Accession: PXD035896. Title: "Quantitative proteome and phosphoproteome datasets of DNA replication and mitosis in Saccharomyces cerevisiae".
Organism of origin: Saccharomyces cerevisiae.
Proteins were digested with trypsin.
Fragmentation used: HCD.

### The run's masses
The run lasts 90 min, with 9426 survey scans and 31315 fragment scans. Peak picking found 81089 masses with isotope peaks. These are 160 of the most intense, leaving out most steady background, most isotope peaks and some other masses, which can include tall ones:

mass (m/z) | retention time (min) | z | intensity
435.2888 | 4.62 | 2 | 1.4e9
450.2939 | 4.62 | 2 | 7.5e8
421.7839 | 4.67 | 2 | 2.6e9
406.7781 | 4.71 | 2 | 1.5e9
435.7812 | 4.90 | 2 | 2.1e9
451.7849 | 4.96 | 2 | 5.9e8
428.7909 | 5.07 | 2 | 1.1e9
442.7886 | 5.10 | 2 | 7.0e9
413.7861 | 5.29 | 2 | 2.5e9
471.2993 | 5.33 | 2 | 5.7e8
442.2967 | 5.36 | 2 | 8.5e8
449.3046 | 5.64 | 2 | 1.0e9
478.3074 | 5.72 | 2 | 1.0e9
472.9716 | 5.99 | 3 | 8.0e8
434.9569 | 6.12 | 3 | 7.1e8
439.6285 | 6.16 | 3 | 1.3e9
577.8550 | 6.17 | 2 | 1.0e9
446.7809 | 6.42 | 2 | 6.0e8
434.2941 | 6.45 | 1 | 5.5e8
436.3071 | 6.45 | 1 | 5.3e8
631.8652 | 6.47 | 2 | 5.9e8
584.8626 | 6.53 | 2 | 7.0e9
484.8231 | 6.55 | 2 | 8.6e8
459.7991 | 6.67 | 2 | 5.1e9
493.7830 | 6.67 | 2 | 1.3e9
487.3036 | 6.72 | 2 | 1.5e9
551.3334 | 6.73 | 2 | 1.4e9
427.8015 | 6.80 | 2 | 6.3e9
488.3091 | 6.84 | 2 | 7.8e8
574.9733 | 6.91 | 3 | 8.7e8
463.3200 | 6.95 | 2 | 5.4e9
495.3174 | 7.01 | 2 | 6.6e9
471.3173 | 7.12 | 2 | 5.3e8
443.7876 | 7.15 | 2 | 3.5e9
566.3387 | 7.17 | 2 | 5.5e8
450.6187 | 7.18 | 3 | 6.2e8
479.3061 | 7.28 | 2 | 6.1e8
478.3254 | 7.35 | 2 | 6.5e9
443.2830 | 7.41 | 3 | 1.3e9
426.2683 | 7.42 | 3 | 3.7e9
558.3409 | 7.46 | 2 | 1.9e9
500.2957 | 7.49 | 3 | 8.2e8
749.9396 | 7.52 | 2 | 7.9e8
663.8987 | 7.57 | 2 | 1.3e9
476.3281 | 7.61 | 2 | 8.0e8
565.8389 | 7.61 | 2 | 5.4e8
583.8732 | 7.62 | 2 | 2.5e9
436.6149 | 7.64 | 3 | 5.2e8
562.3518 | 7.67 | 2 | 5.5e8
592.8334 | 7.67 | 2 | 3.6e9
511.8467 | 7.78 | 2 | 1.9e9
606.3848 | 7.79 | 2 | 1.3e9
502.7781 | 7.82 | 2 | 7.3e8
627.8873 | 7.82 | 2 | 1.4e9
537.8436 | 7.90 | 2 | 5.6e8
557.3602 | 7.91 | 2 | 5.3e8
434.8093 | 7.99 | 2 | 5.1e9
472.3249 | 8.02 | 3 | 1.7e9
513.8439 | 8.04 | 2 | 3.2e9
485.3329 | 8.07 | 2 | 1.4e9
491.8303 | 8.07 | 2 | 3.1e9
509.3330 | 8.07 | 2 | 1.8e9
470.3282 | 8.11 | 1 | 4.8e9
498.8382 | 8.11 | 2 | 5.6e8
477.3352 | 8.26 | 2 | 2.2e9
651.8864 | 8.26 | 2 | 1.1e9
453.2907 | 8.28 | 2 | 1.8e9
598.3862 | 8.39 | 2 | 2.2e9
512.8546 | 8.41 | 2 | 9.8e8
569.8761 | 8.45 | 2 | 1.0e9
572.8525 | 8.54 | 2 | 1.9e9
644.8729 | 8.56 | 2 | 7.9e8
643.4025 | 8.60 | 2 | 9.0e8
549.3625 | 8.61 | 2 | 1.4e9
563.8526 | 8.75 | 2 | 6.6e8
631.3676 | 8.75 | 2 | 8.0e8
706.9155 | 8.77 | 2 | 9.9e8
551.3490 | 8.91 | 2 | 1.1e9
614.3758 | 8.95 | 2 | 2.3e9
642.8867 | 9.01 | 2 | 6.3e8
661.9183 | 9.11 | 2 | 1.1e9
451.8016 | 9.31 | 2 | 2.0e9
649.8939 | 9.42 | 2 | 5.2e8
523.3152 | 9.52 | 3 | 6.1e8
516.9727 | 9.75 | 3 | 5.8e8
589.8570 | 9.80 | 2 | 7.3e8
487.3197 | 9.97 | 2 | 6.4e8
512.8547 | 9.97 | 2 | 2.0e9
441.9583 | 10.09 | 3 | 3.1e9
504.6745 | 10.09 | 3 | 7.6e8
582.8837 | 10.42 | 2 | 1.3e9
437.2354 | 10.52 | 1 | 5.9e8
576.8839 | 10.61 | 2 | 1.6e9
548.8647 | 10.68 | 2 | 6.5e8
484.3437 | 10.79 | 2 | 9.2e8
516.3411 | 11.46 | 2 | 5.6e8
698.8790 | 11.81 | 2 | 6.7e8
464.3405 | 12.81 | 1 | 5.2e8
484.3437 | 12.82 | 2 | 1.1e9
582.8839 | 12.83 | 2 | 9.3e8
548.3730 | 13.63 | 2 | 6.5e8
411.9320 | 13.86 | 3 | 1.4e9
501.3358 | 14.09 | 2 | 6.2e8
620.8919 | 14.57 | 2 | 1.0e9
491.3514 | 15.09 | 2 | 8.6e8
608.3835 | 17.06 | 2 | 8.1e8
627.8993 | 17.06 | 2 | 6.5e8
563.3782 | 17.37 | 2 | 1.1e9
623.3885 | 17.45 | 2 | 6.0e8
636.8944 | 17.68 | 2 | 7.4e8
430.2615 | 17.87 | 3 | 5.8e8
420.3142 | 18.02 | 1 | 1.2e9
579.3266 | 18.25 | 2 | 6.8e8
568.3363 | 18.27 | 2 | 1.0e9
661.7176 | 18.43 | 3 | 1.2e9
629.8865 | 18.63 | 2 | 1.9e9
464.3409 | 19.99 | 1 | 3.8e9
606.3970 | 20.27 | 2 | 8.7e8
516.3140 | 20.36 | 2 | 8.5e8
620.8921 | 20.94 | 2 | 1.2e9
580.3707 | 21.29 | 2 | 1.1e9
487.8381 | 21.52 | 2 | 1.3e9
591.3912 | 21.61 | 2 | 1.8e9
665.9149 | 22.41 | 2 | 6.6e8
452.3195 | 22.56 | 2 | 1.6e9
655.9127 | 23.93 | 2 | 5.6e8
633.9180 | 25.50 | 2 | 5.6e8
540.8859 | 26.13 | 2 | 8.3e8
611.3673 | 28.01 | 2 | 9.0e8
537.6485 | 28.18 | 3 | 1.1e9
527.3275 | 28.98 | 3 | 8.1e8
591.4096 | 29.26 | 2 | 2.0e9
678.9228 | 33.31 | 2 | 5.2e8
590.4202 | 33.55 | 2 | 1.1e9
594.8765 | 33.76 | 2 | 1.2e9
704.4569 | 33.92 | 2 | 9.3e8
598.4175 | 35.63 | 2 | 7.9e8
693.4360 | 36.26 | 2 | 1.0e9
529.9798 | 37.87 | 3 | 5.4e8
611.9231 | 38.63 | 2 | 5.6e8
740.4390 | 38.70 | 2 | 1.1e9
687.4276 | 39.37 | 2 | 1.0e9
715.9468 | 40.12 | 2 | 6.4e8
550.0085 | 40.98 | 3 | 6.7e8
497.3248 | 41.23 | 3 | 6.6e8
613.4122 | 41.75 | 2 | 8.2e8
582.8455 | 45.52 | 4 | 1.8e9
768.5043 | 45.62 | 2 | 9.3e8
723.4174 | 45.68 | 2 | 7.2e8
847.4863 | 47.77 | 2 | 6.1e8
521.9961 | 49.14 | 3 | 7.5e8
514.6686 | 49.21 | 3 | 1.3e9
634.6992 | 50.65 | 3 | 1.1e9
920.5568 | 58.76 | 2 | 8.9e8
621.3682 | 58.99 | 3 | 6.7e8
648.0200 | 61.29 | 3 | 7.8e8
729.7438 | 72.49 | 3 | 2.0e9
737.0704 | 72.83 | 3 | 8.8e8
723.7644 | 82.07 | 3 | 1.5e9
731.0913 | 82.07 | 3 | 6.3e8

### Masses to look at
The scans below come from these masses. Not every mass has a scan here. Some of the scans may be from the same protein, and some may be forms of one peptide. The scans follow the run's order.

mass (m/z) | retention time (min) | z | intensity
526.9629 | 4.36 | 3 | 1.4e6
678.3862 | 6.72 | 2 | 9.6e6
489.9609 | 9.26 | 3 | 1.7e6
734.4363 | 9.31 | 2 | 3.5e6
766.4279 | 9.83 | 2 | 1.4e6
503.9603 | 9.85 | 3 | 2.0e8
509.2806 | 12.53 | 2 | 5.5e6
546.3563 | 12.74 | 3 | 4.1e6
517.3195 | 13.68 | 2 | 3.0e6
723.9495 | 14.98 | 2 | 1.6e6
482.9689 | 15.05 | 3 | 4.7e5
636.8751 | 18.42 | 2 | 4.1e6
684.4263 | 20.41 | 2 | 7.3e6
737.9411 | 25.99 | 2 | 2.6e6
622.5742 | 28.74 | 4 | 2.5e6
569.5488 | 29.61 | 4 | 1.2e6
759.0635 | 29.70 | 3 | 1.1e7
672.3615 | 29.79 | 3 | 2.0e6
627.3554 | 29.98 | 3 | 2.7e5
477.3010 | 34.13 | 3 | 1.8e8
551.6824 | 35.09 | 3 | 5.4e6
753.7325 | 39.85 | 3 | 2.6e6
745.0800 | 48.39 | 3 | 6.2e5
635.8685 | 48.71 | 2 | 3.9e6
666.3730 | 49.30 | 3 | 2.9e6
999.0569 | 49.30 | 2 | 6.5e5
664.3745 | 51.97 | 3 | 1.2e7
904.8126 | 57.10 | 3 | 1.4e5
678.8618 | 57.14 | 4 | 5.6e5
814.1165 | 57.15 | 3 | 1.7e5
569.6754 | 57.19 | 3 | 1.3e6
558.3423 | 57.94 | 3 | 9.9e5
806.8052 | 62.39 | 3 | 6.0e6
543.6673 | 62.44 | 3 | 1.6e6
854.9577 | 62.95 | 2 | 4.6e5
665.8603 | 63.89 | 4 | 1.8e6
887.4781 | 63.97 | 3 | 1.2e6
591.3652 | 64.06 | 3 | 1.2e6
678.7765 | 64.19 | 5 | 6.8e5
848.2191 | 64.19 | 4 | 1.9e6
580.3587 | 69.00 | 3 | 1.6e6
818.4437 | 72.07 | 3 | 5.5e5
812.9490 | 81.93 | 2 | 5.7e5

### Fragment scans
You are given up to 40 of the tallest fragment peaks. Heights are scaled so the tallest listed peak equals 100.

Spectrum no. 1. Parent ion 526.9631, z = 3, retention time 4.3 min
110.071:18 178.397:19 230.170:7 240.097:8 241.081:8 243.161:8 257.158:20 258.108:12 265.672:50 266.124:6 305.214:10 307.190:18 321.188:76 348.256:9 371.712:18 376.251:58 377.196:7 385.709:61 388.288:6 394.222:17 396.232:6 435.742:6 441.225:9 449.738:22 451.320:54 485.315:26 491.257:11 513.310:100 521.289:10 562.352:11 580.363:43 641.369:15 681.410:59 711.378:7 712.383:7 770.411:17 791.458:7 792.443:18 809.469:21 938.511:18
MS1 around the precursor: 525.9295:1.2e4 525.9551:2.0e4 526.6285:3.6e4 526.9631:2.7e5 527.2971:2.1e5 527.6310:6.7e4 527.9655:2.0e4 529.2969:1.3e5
Top candidate: [TMTpro]-AHQEQTEK[TMTpro] (very strong)
From: Mitochondrial import receptor subunit TOM5 (TOM5, P80967)
Peak labels: 110.071 [imm(H)], 240.097 [internal QE-H2O], 257.158 [b2^2], 258.108 [internal QE], 266.124 [internal HQ], 305.214 [cleaved tag], 321.188 [b3^2], 348.256 [a1], 376.251 [b1], 377.196 [b4-NH3^2], 385.709 [b4^2], 396.232 [y4-H2O^2], 441.225 [b5-NH3^2], 449.738 [b5^2], 451.320 [y1], 485.315 [a2], 491.257 [b6-H2O^2], 513.310 [b2], 521.289 [prec-NH3^3], 562.352 [y2-H2O], 580.363 [y2], 641.369 [b3], 681.410 [y3], 770.411 [b4], 791.458 [y4-H2O], 792.443 [y4-NH3], 809.469 [y4], 938.511 [y5]

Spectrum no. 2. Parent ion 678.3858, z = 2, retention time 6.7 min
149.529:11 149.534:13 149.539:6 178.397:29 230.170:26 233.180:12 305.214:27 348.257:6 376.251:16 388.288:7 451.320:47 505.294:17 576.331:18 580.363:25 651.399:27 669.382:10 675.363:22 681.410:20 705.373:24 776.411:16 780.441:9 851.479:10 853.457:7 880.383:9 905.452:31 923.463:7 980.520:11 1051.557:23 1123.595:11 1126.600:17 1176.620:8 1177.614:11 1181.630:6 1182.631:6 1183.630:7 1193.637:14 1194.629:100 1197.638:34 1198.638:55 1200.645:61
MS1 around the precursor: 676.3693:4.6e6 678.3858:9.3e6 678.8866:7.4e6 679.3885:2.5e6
Top candidate: [TMTpro]-AEAEAEK[TMTpro] (very strong)
From: Large ribosomal subunit protein eL13B (RPL13B, P40212) (or a close relative)
Peak labels: 305.214 [cleaved tag], 348.257 [a1], 376.251 [b1], 451.320 [y1], 505.294 [b2], 576.331 [b3], 580.363 [y2], 651.399 [y3], 669.382 [prec-H2O^2], 705.373 [b4], 776.411 [b5], 780.441 [y4], 851.479 [y5], 905.452 [b6], 980.520 [y6]

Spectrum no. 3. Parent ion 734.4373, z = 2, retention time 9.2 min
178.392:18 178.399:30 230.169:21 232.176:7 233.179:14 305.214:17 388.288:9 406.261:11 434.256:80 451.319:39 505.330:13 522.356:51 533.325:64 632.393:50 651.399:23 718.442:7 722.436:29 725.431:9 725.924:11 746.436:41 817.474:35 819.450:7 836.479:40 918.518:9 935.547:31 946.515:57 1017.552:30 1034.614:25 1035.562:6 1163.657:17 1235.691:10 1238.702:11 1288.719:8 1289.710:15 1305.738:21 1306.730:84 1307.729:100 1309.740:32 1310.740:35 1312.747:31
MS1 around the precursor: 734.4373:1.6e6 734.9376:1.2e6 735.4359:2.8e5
Top candidate: [TMTpro]-EVVNAEAK[TMTpro] (very strong)
From: Pyridoxal phosphate homeostasis protein (YBL036C, P38197)
Peak labels: 305.214 [cleaved tag], 406.261 [a1], 434.256 [b1], 451.319 [y1], 505.330 [a2], 522.356 [y2], 533.325 [b2], 632.393 [b3], 651.399 [y3], 718.442 [a4], 722.436 [y4], 725.431 [prec-H2O^2], 725.924 [prec-NH3^2], 746.436 [b4], 817.474 [b5], 819.450 [y5-NH3], 836.479 [y5], 918.518 [y6-NH3], 935.547 [y6], 946.515 [b6], 1017.552 [b7], 1034.614 [y7]

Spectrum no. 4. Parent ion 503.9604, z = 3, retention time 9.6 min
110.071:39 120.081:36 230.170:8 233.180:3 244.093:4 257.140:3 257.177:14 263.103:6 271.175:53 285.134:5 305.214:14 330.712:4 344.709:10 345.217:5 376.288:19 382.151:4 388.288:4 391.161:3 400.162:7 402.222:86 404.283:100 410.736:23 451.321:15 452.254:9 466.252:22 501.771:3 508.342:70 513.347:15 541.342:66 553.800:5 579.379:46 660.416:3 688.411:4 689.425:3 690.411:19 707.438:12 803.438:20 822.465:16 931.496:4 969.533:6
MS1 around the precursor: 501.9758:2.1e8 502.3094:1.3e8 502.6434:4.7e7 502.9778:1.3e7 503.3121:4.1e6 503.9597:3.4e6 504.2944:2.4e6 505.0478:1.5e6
Top candidate: [TMTpro]-VHFDQAGK[TMTpro] (very strong)
From: Large ribosomal subunit protein eL13B (RPL13B, P40212) (or a close relative)
Peak labels: 110.071 [imm(H)], 120.081 [imm(F)], 244.093 [internal DQ], 257.140 [internal HF-CO], 263.103 [internal FD], 271.175 [b2^2], 285.134 [internal HF], 305.214 [cleaved tag], 344.709 [b3^2], 376.288 [a1], 391.161 [internal FDQ], 400.162 [internal HFD], 402.222 [b4^2], 404.283 [b1], 451.321 [y1], 466.252 [b5^2], 501.771 [b6^2], 508.342 [y2], 513.347 [a2], 541.342 [b2], 553.800 [y7^2], 579.379 [y3], 660.416 [a3], 688.411 [b3], 689.425 [y4-H2O], 690.411 [y4-NH3], 707.438 [y4], 803.438 [b4], 822.465 [y5], 931.496 [b5], 969.533 [y6]

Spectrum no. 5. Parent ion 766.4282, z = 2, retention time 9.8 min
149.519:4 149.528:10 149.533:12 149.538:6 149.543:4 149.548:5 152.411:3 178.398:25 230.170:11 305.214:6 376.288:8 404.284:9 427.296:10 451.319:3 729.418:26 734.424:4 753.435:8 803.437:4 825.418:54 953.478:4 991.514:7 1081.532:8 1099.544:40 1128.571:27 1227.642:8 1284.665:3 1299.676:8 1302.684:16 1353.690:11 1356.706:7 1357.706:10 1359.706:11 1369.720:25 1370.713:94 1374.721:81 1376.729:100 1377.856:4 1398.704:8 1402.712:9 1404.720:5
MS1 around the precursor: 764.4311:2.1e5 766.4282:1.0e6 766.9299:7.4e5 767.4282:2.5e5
Against scan 4, this peptide measures about 21.98 Da heavier. The peaks in common include scan 4's b1 and y1. Shifted by that mass: scan 4's b4 to 825.418, b5 to 953.478, y6 to 991.514.
Top candidate: [TMTpro]-VHFDQAGK[TMTpro] + a sodium ion in place of a proton (+21.982 Da) (site open) (strong)
From: Large ribosomal subunit protein eL13B (RPL13B, P40212) (or a close relative)
Peak labels: 305.214 [cleaved tag], 376.288 [a1], 404.284 [b1], 451.319 [y1], 825.418 [b4], 953.478 [b5], 991.514 [y6], 1081.532 [b7], 1128.571 [y7]

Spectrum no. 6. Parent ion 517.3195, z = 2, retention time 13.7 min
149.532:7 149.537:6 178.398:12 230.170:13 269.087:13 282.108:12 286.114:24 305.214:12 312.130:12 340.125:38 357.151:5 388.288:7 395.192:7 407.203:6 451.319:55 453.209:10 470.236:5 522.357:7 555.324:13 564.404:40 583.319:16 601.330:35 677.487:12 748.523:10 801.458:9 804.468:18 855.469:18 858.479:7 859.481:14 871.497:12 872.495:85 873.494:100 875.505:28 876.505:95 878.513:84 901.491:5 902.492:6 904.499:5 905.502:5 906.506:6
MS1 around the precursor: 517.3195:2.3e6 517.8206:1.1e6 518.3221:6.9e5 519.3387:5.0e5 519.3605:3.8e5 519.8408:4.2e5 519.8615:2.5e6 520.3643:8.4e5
Top candidate: unidentified

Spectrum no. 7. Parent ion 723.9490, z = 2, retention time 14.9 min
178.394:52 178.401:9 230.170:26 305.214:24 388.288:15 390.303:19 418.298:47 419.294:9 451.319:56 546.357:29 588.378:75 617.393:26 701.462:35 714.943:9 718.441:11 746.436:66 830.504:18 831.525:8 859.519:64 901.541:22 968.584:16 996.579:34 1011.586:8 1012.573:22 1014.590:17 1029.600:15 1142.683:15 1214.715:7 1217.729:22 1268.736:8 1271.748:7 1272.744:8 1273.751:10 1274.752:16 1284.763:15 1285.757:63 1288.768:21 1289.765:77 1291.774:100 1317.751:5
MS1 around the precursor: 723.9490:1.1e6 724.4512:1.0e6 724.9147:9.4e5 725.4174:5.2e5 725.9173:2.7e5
Top candidate: [TMTpro]-LQAELHK[TMTpro] (very strong)
From: Nascent polypeptide-associated complex subunit beta-2 (BTT1, P40314)
Peak labels: 305.214 [cleaved tag], 390.303 [a1], 418.298 [b1], 451.319 [y1], 546.357 [b2], 588.378 [y2], 617.393 [b3], 701.462 [y3], 714.943 [prec-H2O^2], 718.441 [a4], 746.436 [b4], 830.504 [y4], 831.525 [a5], 859.519 [b5], 901.541 [y5], 968.584 [a6], 996.579 [b6], 1011.586 [y6-H2O], 1012.573 [y6-NH3], 1029.600 [y6]

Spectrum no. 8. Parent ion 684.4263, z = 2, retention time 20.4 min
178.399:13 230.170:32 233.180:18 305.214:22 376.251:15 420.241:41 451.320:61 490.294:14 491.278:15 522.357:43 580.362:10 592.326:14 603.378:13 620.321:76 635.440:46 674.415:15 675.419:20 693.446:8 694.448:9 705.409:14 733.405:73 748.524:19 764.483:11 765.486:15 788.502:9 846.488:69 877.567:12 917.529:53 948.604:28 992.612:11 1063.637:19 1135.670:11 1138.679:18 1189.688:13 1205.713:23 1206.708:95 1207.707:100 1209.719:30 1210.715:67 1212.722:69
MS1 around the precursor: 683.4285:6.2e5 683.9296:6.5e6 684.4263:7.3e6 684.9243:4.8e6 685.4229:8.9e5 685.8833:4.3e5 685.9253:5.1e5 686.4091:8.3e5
Top candidate: [TMTpro]-DAEILAK[TMTpro] (very strong)
From: 10 kDa heat shock protein, mitochondrial (HSP10, P38910)
Peak labels: 305.214 [cleaved tag], 420.241 [b1], 451.320 [y1], 491.278 [b2], 522.357 [y2], 592.326 [a3], 620.321 [b3], 635.440 [y3], 675.419 [prec-H2O^2], 705.409 [a4], 733.405 [b4], 748.524 [y4], 846.488 [b5], 877.567 [y5], 917.529 [b6], 948.604 [y6]

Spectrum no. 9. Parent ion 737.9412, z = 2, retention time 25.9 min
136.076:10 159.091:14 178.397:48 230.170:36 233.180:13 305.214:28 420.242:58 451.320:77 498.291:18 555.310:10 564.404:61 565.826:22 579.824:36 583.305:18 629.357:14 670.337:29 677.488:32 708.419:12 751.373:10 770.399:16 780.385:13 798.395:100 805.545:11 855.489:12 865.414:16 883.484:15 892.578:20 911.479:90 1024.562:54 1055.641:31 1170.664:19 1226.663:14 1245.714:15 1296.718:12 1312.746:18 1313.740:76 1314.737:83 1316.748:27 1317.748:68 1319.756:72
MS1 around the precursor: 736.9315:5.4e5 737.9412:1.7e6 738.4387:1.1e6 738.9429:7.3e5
Top candidate: [TMTpro]-DYSQILK[TMTpro] (very strong)
From: 26S proteasome regulatory subunit RPN5 (RPN5, Q12250)
Peak labels: 136.076 [imm(Y)], 305.214 [cleaved tag], 420.242 [b1], 451.320 [y1], 555.310 [a2], 564.404 [y2], 583.305 [b2], 670.337 [b3], 677.488 [y3], 770.399 [a4], 780.385 [b4-H2O], 798.395 [b4], 805.545 [y4], 883.484 [a5], 892.578 [y5], 911.479 [b5], 1024.562 [b6], 1055.641 [y6]

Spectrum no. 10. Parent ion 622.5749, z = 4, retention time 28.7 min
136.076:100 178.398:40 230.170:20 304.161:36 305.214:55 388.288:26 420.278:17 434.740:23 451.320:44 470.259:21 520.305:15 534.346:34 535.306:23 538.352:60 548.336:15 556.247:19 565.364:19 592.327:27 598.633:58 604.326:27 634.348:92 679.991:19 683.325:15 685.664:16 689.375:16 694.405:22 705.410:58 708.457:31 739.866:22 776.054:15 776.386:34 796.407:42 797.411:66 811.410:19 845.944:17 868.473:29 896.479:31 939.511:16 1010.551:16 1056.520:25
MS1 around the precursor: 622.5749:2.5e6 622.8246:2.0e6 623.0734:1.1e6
Top candidate: [TMTpro]-TESPFEDK[TMTpro]FEIHDER (strong)
From: Protein OPY2 (OPY2, Q06810)
Peak labels: 304.161 [y2], 305.214 [cleaved tag], 535.306 [b2], 556.247 [y4], 604.326 [b3-H2O], 689.375 [y8^2], 811.410 [y10^2]

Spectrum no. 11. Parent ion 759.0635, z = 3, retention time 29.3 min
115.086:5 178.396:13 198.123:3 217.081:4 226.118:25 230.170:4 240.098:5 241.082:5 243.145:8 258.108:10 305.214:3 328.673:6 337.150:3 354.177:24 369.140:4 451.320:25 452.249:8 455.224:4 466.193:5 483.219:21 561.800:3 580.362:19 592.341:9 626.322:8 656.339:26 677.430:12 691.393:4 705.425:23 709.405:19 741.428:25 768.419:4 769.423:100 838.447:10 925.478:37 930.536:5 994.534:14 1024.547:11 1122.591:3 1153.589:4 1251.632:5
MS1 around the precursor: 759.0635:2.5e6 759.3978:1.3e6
Top candidate: [TMTpro]-M[Oxidation]FGLPQQEVSEEEK[TMTpro] (very strong)
From: Mitochondrial import receptor subunit TOM5 (TOM5, P80967)
Peak labels: 198.123 [internal PQ-CO], 217.081 [internal SE], 226.118 [internal PQ], 240.098 [internal QE-H2O], 258.108 [internal QE], 305.214 [cleaved tag], 354.177 [internal PQQ], 451.320 [y1], 452.249 [b1], 483.219 [internal PQQE], 580.362 [y2], 592.341 [b3-CH4SO], 656.339 [b3], 691.393 [y3-H2O], 705.425 [b4-CH4SO], 709.405 [y3], 741.428 [a4], 769.423 [b4], 838.447 [y4], 925.478 [y5], 930.536 [b6-CH4SO], 994.534 [b6], 1024.547 [y6], 1122.591 [b7], 1153.589 [y7], 1251.632 [b8]

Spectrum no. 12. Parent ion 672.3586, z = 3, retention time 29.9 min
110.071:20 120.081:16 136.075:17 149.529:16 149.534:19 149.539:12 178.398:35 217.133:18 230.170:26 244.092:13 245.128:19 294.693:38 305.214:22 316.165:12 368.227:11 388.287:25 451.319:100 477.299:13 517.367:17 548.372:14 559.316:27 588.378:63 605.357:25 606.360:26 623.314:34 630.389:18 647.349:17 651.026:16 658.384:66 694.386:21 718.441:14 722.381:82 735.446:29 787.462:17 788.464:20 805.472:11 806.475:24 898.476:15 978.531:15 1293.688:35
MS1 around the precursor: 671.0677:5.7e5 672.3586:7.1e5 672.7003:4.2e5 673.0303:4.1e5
Top candidate: [TMTpro]-M[Oxidation]GNVPFANEFHK[TMTpro] (very strong)
From: Exportin-1 (CRM1, P30822)
Peak labels: 110.071 [imm(H)], 120.081 [imm(F)], 217.133 [internal PF-CO], 244.092 [internal NE], 245.128 [internal PF], 294.693 [y2^2], 305.214 [cleaved tag], 316.165 [internal PFA], 368.227 [y3^2], 451.319 [y1], 559.316 [b3-CH4SO], 588.378 [y2], 623.314 [b3], 647.349 [y8^2], 651.026 [prec-CH4SO^3], 658.384 [b4-CH4SO], 694.386 [a4], 722.381 [b4], 735.446 [y3], 978.531 [y5], 1293.688 [y8]

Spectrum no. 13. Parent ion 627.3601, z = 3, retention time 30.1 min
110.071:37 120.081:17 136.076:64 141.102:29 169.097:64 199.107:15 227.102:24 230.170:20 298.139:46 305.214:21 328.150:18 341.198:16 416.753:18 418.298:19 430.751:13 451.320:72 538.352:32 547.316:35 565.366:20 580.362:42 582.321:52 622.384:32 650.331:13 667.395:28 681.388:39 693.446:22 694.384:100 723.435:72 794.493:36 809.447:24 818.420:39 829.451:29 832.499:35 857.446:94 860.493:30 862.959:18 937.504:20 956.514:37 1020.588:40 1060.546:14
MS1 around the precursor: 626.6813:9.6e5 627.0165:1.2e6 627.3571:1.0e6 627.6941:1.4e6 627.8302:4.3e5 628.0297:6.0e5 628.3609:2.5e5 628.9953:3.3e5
Top candidate: [TMTpro]-LFTGHPETLEK[TMTpro] (strong)
From: Myoglobin (MB, P68082, Equus caballus), a common contaminant
Peak labels: 110.071 [imm(H)], 120.081 [imm(F)], 305.214 [cleaved tag], 328.150 [internal PET], 418.298 [b1], 430.751 [b5^2], 451.320 [y1], 565.366 [b2], 580.362 [y2], 693.446 [y3], 723.435 [b4], 794.493 [y4], 832.499 [a5], 860.493 [b5], 1020.588 [y6]

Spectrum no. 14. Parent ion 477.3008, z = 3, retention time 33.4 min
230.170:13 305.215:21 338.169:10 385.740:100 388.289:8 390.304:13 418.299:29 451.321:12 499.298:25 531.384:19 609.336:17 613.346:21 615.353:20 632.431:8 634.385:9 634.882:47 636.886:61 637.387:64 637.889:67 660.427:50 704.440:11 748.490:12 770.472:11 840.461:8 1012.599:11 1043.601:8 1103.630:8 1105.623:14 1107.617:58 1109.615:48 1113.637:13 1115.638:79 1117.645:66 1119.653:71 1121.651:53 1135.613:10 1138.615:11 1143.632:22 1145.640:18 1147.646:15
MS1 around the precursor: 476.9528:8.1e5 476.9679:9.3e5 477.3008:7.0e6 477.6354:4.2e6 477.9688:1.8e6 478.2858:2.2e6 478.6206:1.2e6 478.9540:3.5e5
Top candidate: unknown

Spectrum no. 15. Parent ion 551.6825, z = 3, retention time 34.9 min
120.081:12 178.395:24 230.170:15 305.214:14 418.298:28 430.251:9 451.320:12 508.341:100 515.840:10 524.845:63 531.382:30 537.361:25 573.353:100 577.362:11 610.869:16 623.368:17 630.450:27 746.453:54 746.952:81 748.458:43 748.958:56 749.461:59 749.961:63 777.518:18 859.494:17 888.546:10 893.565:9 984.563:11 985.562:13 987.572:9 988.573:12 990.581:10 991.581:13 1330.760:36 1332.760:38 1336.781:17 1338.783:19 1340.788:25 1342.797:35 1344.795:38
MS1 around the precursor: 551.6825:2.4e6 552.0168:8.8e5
Top candidate: [TMTpro]-IIVFPRDGK[TMTpro] (very strong)
From: Large ribosomal subunit protein eL13B (RPL13B, P40212)
Peak labels: 120.081 [imm(F)], 305.214 [cleaved tag], 418.298 [b1], 430.251 [y5-NH3^2], 451.320 [y1], 508.341 [y2], 515.840 [b6^2], 531.382 [b2], 573.353 [b7^2], 623.368 [y3], 630.450 [b3], 777.518 [b4], 859.494 [y5-NH3]

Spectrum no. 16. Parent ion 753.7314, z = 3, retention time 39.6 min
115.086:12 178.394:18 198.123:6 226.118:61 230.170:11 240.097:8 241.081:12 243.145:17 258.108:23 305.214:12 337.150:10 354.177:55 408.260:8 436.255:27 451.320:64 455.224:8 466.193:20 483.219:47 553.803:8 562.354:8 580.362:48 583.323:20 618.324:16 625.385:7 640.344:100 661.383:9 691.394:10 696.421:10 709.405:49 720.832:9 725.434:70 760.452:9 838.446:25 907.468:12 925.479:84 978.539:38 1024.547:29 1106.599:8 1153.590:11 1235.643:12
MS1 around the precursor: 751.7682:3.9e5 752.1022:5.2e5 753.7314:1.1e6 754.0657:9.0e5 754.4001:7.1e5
Against scan 11, the neutral mass is about 16.00 Da lighter. Shared peaks include that scan's y1, y2, y3, y4, y5, y6 and y7. Shifted by that mass: scan 11's b1 to 436.255, b3 to 640.344, b6 to 978.539, b7 to 1106.599, b8 to 1235.643.
Top candidate: [TMTpro]-MFGLPQQEVSEEEK[TMTpro] (very strong)
From: Mitochondrial import receptor subunit TOM5 (TOM5, P80967)
Peak labels: 198.123 [internal PQ-CO], 226.118 [internal PQ], 240.097 [internal QE-H2O], 258.108 [internal QE], 305.214 [cleaved tag], 354.177 [internal PQQ], 408.260 [a1], 436.255 [b1], 451.320 [y1], 483.219 [internal PQQE], 562.354 [y2-H2O], 580.362 [y2], 583.323 [b2], 640.344 [b3], 691.394 [y3-H2O], 709.405 [y3], 838.446 [y4], 907.468 [y5-H2O], 925.479 [y5], 978.539 [b6], 1024.547 [y6], 1106.599 [b7], 1153.590 [y7], 1235.643 [b8]

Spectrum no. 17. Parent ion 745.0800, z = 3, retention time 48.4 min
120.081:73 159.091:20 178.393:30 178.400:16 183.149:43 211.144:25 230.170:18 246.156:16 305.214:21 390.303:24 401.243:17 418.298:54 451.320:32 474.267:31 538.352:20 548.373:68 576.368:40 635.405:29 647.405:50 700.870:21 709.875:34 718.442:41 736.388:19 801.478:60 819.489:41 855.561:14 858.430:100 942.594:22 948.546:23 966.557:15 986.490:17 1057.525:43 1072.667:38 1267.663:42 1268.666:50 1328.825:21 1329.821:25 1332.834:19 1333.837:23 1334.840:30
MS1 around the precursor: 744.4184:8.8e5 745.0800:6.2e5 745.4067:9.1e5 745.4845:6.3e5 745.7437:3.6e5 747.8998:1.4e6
Top candidate: [TMTpro]-LSAAATFPIAQPATDVEAR (very strong)
From: Large ribosomal subunit protein eL13B (RPL13B, P40212) (or a close relative)
Peak labels: 120.081 [imm(F)], 183.149 [internal PI-CO], 211.144 [internal PI], 246.156 [y2], 305.214 [cleaved tag], 390.303 [a1], 418.298 [b1], 474.267 [y4], 548.373 [a3], 576.368 [b3], 647.405 [b4], 718.442 [b5], 801.478 [b6-H2O], 819.489 [b6], 858.430 [y8], 948.546 [b7-H2O], 966.557 [b7], 986.490 [y9], 1057.525 [y10], 1267.663 [y12], 1268.666 [y12 M+1]

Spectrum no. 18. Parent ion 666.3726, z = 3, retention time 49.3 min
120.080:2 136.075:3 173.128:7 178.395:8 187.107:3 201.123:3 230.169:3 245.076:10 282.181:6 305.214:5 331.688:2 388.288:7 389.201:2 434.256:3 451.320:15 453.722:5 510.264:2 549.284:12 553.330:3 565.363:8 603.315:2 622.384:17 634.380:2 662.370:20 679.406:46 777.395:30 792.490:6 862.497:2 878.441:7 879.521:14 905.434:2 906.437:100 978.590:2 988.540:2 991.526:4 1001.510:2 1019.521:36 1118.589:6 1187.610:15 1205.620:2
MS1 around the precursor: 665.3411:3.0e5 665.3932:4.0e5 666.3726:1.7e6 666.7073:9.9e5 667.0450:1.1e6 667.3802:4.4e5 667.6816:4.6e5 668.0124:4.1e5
Top candidate: [TMTpro]-EDIDELVSLGGNK[TMTpro] (very strong)
From: Protein GTS1 (GTS1, P40956)
Peak labels: 173.128 [internal SL-CO], 187.107 [internal VS], 201.123 [internal SL], 245.076 [internal DE], 305.214 [cleaved tag], 434.256 [b1], 451.320 [y1], 549.284 [b2], 565.363 [y2], 622.384 [y3], 662.370 [b3], 679.406 [y4], 777.395 [b4], 792.490 [y5], 862.497 [y6-NH3], 878.441 [a5], 879.521 [y6], 906.437 [b5], 978.590 [y7], 991.526 [a6], 1001.510 [b6-H2O], 1019.521 [b6], 1118.589 [b7], 1187.610 [b8-H2O], 1205.620 [b8]

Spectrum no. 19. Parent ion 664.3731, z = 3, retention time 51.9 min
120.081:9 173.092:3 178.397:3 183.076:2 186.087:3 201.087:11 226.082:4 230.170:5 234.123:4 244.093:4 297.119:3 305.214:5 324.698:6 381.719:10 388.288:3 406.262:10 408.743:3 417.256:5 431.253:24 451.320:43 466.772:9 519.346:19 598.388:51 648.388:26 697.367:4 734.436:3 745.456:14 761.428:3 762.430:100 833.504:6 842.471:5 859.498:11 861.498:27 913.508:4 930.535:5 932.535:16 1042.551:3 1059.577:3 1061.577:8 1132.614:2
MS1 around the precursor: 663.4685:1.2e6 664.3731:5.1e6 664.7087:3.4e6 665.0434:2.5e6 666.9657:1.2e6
Top candidate: [TMTpro]-TIENVAEANFFK[TMTpro] (very strong)
From: Nascent polypeptide-associated complex subunit beta-2 (BTT1, P40314)
Peak labels: 120.081 [imm(F)], 173.092 [internal AE-CO], 183.076 [internal AE-H2O], 186.087 [internal AN], 201.087 [internal AE], 226.082 [internal EN-H2O], 244.093 [internal EN], 305.214 [cleaved tag], 406.262 [b1], 451.320 [y1], 519.346 [b2], 598.388 [y2], 648.388 [b3], 734.436 [a4], 745.456 [y3], 762.430 [b4], 833.504 [a5], 842.471 [y4-NH3], 859.498 [y4], 861.498 [b5], 913.508 [y5-NH3], 930.535 [y5], 932.535 [b6], 1042.551 [y6-NH3], 1059.577 [y6], 1061.577 [b7], 1132.614 [b8]

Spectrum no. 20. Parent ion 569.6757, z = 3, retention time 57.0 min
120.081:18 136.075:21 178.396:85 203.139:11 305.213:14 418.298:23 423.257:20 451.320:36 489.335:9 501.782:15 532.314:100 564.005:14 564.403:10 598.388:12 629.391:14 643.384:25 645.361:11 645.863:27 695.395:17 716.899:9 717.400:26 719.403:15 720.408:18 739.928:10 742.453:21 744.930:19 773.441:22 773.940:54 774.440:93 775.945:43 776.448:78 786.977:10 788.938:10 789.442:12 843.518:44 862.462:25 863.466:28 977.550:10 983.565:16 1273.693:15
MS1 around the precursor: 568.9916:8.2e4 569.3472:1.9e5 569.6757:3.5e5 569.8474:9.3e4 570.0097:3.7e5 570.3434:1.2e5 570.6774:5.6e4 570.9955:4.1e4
Top candidate: no peptide assigned

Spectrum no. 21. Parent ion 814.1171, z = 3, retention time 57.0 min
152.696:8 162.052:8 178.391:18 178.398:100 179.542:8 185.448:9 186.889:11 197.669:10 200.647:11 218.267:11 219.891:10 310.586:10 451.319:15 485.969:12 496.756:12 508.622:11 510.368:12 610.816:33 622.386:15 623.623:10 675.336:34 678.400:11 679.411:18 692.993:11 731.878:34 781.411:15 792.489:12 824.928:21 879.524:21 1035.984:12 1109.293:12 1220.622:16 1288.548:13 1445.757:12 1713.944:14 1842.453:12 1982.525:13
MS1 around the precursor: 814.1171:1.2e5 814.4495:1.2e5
Compared with scan 18, this peptide measures about 443.23 Da heavier. Shared peaks include that scan's y1, y3, y4, y5 and y6. Moved by the same mass: scan 18's b4 to 1220.622 (b7 here).
Top candidate: [TMTpro]-WTREDIDELVSLGGNK[TMTpro] (very strong)
From: Protein GTS1 (GTS1, P40956)
Peak labels: 451.319 [y1], 496.756 [b5^2], 610.816 [b7^2], 622.386 [y3], 675.336 [b8^2], 679.411 [y4], 731.878 [b9^2], 781.411 [b10^2], 792.489 [y5], 824.928 [b11^2], 879.524 [y6], 1220.622 [b7]

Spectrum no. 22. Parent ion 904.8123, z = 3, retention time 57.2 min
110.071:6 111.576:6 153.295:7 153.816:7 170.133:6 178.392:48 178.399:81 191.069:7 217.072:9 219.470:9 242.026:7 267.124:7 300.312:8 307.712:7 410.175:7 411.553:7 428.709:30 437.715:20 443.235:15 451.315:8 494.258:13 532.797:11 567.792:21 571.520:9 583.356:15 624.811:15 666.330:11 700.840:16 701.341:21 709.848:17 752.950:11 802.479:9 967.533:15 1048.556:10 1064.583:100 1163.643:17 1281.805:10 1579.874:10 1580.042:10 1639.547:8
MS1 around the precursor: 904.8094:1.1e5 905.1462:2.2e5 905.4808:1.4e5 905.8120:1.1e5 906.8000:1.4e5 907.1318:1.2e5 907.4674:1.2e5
Top candidate: [TMTpro]-DESHTLFNTSLVPPTLNVPGNR (strong)
From: Protein OPY2 (OPY2, Q06810)
Peak labels: 110.071 [imm(H)], 428.709 [b5-H2O^2], 437.715 [b5^2], 443.235 [y4], 494.258 [b6^2], 532.797 [y10^2], 567.792 [b7^2], 624.811 [b8^2], 666.330 [b9-H2O^2], 709.848 [b10-H2O^2], 967.533 [y9], 1064.583 [y10], 1163.643 [y11]

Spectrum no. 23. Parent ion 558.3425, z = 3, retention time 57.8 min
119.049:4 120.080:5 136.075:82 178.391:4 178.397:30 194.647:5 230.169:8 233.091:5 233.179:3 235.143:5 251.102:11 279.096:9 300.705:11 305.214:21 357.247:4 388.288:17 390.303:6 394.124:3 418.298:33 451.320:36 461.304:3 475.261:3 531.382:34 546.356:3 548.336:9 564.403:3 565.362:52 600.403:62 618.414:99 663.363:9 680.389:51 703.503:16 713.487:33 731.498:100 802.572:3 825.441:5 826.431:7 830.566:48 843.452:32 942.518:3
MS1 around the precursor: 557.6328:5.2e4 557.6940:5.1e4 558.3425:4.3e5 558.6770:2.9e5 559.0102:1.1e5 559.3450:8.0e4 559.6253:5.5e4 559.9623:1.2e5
Top candidate: [TMTpro]-LISLVYDNK[TMTpro] (very strong)
From: Exportin-1 (CRM1, P30822)
Peak labels: 136.075 [imm(Y)], 251.102 [internal YD-CO], 279.096 [internal YD], 305.214 [cleaved tag], 390.303 [a1], 418.298 [b1], 451.320 [y1], 531.382 [b2], 548.336 [y2-NH3], 565.362 [y2], 600.403 [b3-H2O], 618.414 [b3], 663.363 [y3-NH3], 680.389 [y3], 703.503 [a4], 713.487 [b4-H2O], 731.498 [b4], 802.572 [a5], 825.441 [y4-H2O], 826.431 [y4-NH3], 830.566 [b5], 843.452 [y4], 942.518 [y5]

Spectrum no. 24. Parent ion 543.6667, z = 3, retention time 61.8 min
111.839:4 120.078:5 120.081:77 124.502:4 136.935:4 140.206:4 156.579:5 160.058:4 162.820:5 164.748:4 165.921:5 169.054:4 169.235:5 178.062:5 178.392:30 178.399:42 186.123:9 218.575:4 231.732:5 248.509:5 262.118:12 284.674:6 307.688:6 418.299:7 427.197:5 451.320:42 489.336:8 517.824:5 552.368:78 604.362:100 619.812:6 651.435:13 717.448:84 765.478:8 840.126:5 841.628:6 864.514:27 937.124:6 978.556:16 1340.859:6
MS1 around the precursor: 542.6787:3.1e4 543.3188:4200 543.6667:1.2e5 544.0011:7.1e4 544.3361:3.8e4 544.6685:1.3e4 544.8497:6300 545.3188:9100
Top candidate: [TMTpro]-LADIFNVTK[TMTpro] (very strong)
From: Phosphatidate cytidylyltransferase (CDS1, P38221)
Peak labels: 120.081 [imm(F)], 262.118 [internal FN], 418.299 [b1], 451.320 [y1], 489.336 [b2], 552.368 [y2], 604.362 [b3], 651.435 [y3], 717.448 [b4], 765.478 [y4], 864.514 [b5], 978.556 [b6]

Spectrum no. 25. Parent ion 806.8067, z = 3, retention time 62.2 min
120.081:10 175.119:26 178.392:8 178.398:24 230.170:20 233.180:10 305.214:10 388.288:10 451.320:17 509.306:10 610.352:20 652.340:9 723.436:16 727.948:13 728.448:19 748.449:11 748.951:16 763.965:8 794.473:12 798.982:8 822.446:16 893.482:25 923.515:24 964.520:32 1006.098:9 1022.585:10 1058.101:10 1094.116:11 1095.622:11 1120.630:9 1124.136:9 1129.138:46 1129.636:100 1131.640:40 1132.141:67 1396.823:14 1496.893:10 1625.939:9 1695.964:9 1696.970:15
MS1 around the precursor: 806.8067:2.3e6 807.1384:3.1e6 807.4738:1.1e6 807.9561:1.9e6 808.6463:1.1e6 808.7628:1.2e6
Top candidate: [TMTpro]-GFTLAEVK[TMTpro]AAGLTAAYAR (very strong)
From: Large ribosomal subunit protein eL13B (RPL13B, P40212) (or a close relative)
Peak labels: 120.081 [imm(F)], 175.119 [y1], 305.214 [cleaved tag], 509.306 [b2], 610.352 [b3], 652.340 [y6], 723.436 [b4], 727.948 [b8^2], 728.448 [b8^2 M+1], 748.449 [y12^2], 748.951 [y12^2 M+1], 794.473 [b5], 798.982 [b10^2], 822.446 [y8], 893.482 [y9], 923.515 [b6], 964.520 [y10], 1022.585 [b7], 1396.823 [y11], 1695.964 [y14], 1696.970 [y14 M+1]

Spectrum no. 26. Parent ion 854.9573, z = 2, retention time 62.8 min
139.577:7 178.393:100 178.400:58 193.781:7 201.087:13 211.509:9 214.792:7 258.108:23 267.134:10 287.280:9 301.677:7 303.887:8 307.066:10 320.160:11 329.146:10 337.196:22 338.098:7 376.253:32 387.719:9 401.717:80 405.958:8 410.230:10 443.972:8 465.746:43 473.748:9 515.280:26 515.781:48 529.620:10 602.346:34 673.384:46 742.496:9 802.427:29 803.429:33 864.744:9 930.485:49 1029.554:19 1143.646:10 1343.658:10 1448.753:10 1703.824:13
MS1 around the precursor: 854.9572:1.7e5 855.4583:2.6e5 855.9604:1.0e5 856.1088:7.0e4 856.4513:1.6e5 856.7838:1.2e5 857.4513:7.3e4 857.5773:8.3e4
Top candidate: [TMTpro]-APEAEQVLSAAATF (very strong)
From: Large ribosomal subunit protein eL13B (RPL13B, P40212) (or a close relative)
Peak labels: 267.134 [y2], 320.160 [y3-H2O], 329.146 [internal AEQ], 376.253 [b1], 602.346 [b3], 673.384 [b4], 802.427 [b5], 930.485 [b6], 1029.554 [b7]

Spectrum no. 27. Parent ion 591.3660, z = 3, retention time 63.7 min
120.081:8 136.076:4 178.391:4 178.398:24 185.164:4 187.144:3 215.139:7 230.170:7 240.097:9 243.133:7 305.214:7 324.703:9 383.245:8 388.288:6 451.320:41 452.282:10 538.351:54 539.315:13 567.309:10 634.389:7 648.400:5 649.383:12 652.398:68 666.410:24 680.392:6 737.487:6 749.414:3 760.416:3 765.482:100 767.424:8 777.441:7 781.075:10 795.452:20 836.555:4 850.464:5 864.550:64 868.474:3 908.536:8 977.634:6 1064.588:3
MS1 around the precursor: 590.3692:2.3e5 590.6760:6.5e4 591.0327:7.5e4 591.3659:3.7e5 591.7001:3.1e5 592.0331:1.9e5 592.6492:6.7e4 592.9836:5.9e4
Top candidate: [TMTpro]-FSLLVIEQSK[TMTpro] (very strong)
From: Phosphatidylinositol transfer protein CSR1 (CSR1, Q06705)
Peak labels: 120.081 [imm(F)], 215.139 [internal IE-CO], 243.133 [internal IE], 305.214 [cleaved tag], 324.703 [y3-H2O^2], 451.320 [y1], 452.282 [b1], 538.351 [y2], 539.315 [b2], 634.389 [b3-H2O], 648.400 [y3-H2O], 649.383 [y3-NH3], 652.398 [b3], 666.410 [y3], 737.487 [a4], 765.482 [b4], 777.441 [y4-H2O], 795.452 [y4], 836.555 [a5], 864.550 [b5], 908.536 [y5], 977.634 [b6]

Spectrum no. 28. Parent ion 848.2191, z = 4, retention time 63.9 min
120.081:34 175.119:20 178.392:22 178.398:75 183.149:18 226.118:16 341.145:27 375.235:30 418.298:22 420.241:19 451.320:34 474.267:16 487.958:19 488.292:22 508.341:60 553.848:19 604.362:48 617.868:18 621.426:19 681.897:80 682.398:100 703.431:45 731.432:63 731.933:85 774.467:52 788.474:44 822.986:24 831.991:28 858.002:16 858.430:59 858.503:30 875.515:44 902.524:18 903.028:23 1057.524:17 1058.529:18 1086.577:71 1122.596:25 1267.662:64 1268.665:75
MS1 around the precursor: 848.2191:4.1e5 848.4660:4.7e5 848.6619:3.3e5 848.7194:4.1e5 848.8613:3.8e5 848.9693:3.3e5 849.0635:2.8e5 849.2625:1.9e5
Compared with scan 17, this peptide measures about 1156.63 Da heavier. Recurring here: scan 17's y4, y8, y10 and y12.
Top candidate: [TMTpro]-K[TMTpro]APEAEQVLSAAATFPIAQPATDVEAR (strong)
From: Large ribosomal subunit protein eL13B (RPL13B, P40212) (or a close relative)
Peak labels: 120.081 [imm(F)], 175.119 [y1], 474.267 [y4], 617.868 [b6^2], 681.897 [b7^2], 682.398 [b7^2 M+1], 731.432 [b8^2], 731.933 [b8^2 M+1], 858.002 [b11-H2O^2], 858.430 [y8], 858.503 [b11-H2O^2 M+1], 902.524 [b12^2], 903.028 [b12^2 M+1], 1057.524 [y10], 1058.529 [y10 M+1], 1267.662 [y12], 1268.665 [y12 M+1]

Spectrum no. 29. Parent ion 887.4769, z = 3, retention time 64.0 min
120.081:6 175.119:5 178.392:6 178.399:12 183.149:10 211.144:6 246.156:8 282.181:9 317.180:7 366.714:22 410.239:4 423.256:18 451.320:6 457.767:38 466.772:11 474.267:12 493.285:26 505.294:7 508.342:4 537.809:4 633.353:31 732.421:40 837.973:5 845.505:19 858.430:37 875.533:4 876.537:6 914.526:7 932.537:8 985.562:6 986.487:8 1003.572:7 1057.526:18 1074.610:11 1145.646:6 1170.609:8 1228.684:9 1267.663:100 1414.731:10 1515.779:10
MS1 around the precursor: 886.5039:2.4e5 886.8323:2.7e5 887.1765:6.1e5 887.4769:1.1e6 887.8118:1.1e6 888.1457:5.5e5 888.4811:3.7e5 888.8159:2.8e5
Compared with scan 17, the neutral mass is about 427.19 Da heavier. Shared peaks include that scan's y2, y4, y8, y9, y10 and y12. Moved by the same mass: that scan's b1 to 845.505 (b5 here), b3 to 1003.572 (b7 here), b4 to 1074.610 (b8 here), b5 to 1145.646 (b9 here).
Top candidate: [TMTpro]-AEQVLSAAATFPIAQPATDVEAR (very strong)
From: Large ribosomal subunit protein eL13B (RPL13B, P40212) (or a close relative)
Peak labels: 120.081 [imm(F)], 175.119 [y1], 183.149 [internal PI-CO], 211.144 [internal PI], 246.156 [y2], 282.181 [internal PIA], 410.239 [internal PIAQ], 474.267 [y4], 505.294 [b2], 633.353 [b3], 732.421 [b4], 845.505 [b5], 858.430 [y8], 914.526 [b6-H2O], 932.537 [b6], 985.562 [b7-H2O], 986.487 [y9], 1003.572 [b7], 1057.526 [y10], 1074.610 [b8], 1145.646 [b9], 1170.609 [y11], 1228.684 [b10-H2O], 1267.663 [y12], 1414.731 [y13], 1515.779 [y14]

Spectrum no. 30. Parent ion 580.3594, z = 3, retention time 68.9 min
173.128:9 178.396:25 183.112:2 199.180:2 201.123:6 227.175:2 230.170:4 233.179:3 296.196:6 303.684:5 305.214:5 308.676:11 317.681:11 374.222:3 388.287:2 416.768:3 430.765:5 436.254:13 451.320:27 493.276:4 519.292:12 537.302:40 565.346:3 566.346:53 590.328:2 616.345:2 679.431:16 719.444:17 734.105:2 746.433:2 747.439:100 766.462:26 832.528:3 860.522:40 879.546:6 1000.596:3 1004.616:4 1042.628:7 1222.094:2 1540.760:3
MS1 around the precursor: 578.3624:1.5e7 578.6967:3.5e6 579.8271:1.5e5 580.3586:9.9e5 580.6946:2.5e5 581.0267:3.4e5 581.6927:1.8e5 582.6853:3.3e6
Top candidate: [TMTpro]-MTPILLSLDK[TMTpro] (very strong)
From: Sphingoid long chain base kinase 4 (LCB4, Q12246)
Peak labels: 173.128 [internal LS-CO], 183.112 [internal LS-H2O], 199.180 [internal IL-CO], 201.123 [internal LS], 227.175 [internal IL], 305.214 [cleaved tag], 436.254 [b1], 451.320 [y1], 519.292 [b2-H2O], 537.302 [b2], 566.346 [y2], 616.345 [b3-H2O], 679.431 [y3], 719.444 [a4], 747.439 [b4], 766.462 [y4], 832.528 [a5], 860.522 [b5], 879.546 [y5], 1042.628 [b7-H2O]

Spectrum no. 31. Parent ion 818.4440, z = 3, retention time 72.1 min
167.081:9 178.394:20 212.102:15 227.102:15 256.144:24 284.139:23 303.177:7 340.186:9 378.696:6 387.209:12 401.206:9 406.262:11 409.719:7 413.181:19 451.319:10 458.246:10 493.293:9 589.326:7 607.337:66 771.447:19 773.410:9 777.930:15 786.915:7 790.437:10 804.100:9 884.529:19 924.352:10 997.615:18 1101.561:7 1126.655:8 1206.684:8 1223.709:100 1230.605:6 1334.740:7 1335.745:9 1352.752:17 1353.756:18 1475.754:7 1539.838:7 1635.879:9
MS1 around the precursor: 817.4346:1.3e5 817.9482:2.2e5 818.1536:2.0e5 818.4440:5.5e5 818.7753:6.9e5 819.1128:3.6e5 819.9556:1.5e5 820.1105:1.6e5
Top candidate: [TMTpro]-TSNPNPWEPELLNQLIQR (very strong)
From: Protein KTI12 (KTI12, P34253)
Peak labels: 212.102 [internal NP], 227.102 [internal EP], 256.144 [internal PW-CO], 284.139 [internal PW], 303.177 [y2], 340.186 [internal PEL], 406.262 [b1], 413.181 [internal PWE], 493.293 [b2], 589.326 [b3-H2O], 607.337 [b3], 771.447 [y6], 884.529 [y7], 997.615 [y8], 1101.561 [b7], 1126.655 [y9], 1206.684 [y10-NH3], 1223.709 [y10], 1230.605 [b8], 1334.740 [y11-H2O], 1335.745 [y11-H2O M+1], 1352.752 [y11], 1353.756 [y11 M+1], 1635.879 [y13]

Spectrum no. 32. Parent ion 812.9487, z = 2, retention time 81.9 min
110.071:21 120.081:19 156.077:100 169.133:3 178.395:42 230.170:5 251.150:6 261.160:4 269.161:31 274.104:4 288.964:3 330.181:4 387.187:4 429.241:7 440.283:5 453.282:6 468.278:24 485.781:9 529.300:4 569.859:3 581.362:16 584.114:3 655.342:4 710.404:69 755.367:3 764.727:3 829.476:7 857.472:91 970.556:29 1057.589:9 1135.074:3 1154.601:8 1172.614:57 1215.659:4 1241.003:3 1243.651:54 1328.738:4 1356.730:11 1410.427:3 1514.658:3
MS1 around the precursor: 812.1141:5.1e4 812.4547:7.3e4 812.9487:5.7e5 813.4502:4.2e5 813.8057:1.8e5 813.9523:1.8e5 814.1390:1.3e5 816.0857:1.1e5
Top candidate: [TMTpro]-YLEFISDAIIH (very strong)
From: Myoglobin (MB, P68082, Equus caballus), a common contaminant
Peak labels: 110.071 [imm(H)], 120.081 [imm(F)], 156.077 [y1], 251.150 [y2-H2O], 261.160 [internal FI], 269.161 [y2], 274.104 [internal SDA], 387.187 [internal ISDA], 440.283 [a1], 453.282 [y4], 468.278 [b1], 581.362 [b2], 655.342 [y6], 710.404 [b3], 829.476 [a4], 857.472 [b4], 970.556 [b5], 1057.589 [b6], 1154.601 [b7-H2O], 1172.614 [b7], 1215.659 [a8], 1243.651 [b8], 1328.738 [a9], 1356.730 [b9]

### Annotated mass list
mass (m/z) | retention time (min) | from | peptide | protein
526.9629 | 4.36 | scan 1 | [TMTpro]-AHQEQTEK[TMTpro] | TOM5
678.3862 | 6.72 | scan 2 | [TMTpro]-AEAEAEK[TMTpro] | RPL13B (or a close relative)
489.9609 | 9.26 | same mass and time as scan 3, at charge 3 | [TMTpro]-EVVNAEAK[TMTpro] | YBL036C
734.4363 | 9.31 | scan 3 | [TMTpro]-EVVNAEAK[TMTpro] | YBL036C
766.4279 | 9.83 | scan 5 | [TMTpro]-VHFDQAGK[TMTpro] with a sodium ion in place of a proton (+21.982 Da) (unlocalised) | RPL13B (or a close relative)
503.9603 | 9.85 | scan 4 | [TMTpro]-VHFDQAGK[TMTpro] | RPL13B (or a close relative)
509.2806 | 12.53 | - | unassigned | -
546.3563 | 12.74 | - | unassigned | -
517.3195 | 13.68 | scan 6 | unassigned | -
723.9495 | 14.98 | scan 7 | [TMTpro]-LQAELHK[TMTpro] | BTT1
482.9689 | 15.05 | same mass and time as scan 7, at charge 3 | [TMTpro]-LQAELHK[TMTpro] | BTT1
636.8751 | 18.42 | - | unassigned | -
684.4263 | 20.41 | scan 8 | [TMTpro]-DAEILAK[TMTpro] | HSP10
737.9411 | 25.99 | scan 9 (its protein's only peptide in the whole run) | [TMTpro]-DYSQILK[TMTpro] | RPN5 (rests on one peptide)
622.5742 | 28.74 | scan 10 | [TMTpro]-TESPFEDK[TMTpro]FEIHDER | OPY2
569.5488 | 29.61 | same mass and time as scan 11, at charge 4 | [TMTpro]-M[Oxidation]FGLPQQEVSEEEK[TMTpro] | TOM5
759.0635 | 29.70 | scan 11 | [TMTpro]-M[Oxidation]FGLPQQEVSEEEK[TMTpro] | TOM5
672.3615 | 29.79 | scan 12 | [TMTpro]-M[Oxidation]GNVPFANEFHK[TMTpro] | CRM1
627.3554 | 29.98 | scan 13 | [TMTpro]-LFTGHPETLEK[TMTpro] | MB of Equus caballus, a contaminant
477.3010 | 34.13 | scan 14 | unassigned | -
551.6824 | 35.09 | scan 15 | [TMTpro]-IIVFPRDGK[TMTpro] | RPL13B
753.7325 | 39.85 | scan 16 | [TMTpro]-MFGLPQQEVSEEEK[TMTpro] | TOM5
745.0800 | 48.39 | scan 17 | [TMTpro]-LSAAATFPIAQPATDVEAR | RPL13B (or a close relative)
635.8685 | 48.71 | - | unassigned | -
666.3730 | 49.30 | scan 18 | [TMTpro]-EDIDELVSLGGNK[TMTpro] | GTS1
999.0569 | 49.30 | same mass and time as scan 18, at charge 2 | [TMTpro]-EDIDELVSLGGNK[TMTpro] | GTS1
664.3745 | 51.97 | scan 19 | [TMTpro]-TIENVAEANFFK[TMTpro] | BTT1
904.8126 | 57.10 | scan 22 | [TMTpro]-DESHTLFNTSLVPPTLNVPGNR | OPY2
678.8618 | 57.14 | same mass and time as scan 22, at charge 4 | [TMTpro]-DESHTLFNTSLVPPTLNVPGNR | OPY2
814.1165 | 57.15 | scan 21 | [TMTpro]-WTREDIDELVSLGGNK[TMTpro] | GTS1
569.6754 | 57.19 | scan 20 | unassigned | -
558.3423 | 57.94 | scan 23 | [TMTpro]-LISLVYDNK[TMTpro] | CRM1
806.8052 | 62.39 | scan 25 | [TMTpro]-GFTLAEVK[TMTpro]AAGLTAAYAR | RPL13B (or a close relative)
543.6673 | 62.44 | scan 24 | [TMTpro]-LADIFNVTK[TMTpro] | CDS1
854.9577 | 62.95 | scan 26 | [TMTpro]-APEAEQVLSAAATF | RPL13B (or a close relative)
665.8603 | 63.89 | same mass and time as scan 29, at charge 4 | [TMTpro]-AEQVLSAAATFPIAQPATDVEAR | RPL13B (or a close relative)
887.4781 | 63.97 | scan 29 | [TMTpro]-AEQVLSAAATFPIAQPATDVEAR | RPL13B (or a close relative)
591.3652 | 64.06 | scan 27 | [TMTpro]-FSLLVIEQSK[TMTpro] | CSR1
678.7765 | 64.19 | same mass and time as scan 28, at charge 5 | [TMTpro]-K[TMTpro]APEAEQVLSAAATFPIAQPATDVEAR | RPL13B (or a close relative)
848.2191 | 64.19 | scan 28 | [TMTpro]-K[TMTpro]APEAEQVLSAAATFPIAQPATDVEAR | RPL13B (or a close relative)
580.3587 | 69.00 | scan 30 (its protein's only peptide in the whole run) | [TMTpro]-MTPILLSLDK[TMTpro] | LCB4 (rests on one peptide)
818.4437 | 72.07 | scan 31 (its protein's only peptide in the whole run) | [TMTpro]-TSNPNPWEPELLNQLIQR | KTI12 (rests on one peptide)
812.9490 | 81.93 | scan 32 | [TMTpro]-YLEFISDAIIH | MB of Equus caballus, a contaminant

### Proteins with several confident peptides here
- Scans 1, 11 and 16: 2 peptides of Mitochondrial import receptor subunit TOM5 (TOM5, P80967). These scans cover residues 1-14 and 16-23 of its 50 residues.
- Scans 2, 4, 5, 15, 17, 25, 26, 28 and 29: 8 peptides of Large ribosomal subunit protein eL13B (RPL13B, P40212). These scans cover residues 24-31, 74-91, 123-157 and 191-197 of its 199 residues. 7 of the peptides could also come from a close relative.
- Scans 7 and 19: 2 peptides of Nascent polypeptide-associated complex subunit beta-2 (BTT1, P40314). These scans cover residues 44-50 and 55-66 of its 149 residues.
- Scans 10 and 22: 2 peptides of Protein OPY2 (OPY2, Q06810). These scans cover residues 165-186 and 346-360 of its 360 residues.
- Scans 12 and 23: 2 peptides of Exportin-1 (CRM1, P30822). These scans cover residues 918-929 and 962-970 of its 1084 residues.
- Scans 13 and 32: 2 peptides of Myoglobin (MB, P68082, Equus caballus), a common contaminant. These scans cover residues 33-43 and 104-114 of its 154 residues.
- Scans 18 and 21: 2 peptides of Protein GTS1 (GTS1, P40956). These scans cover residues 80-95 of its 396 residues.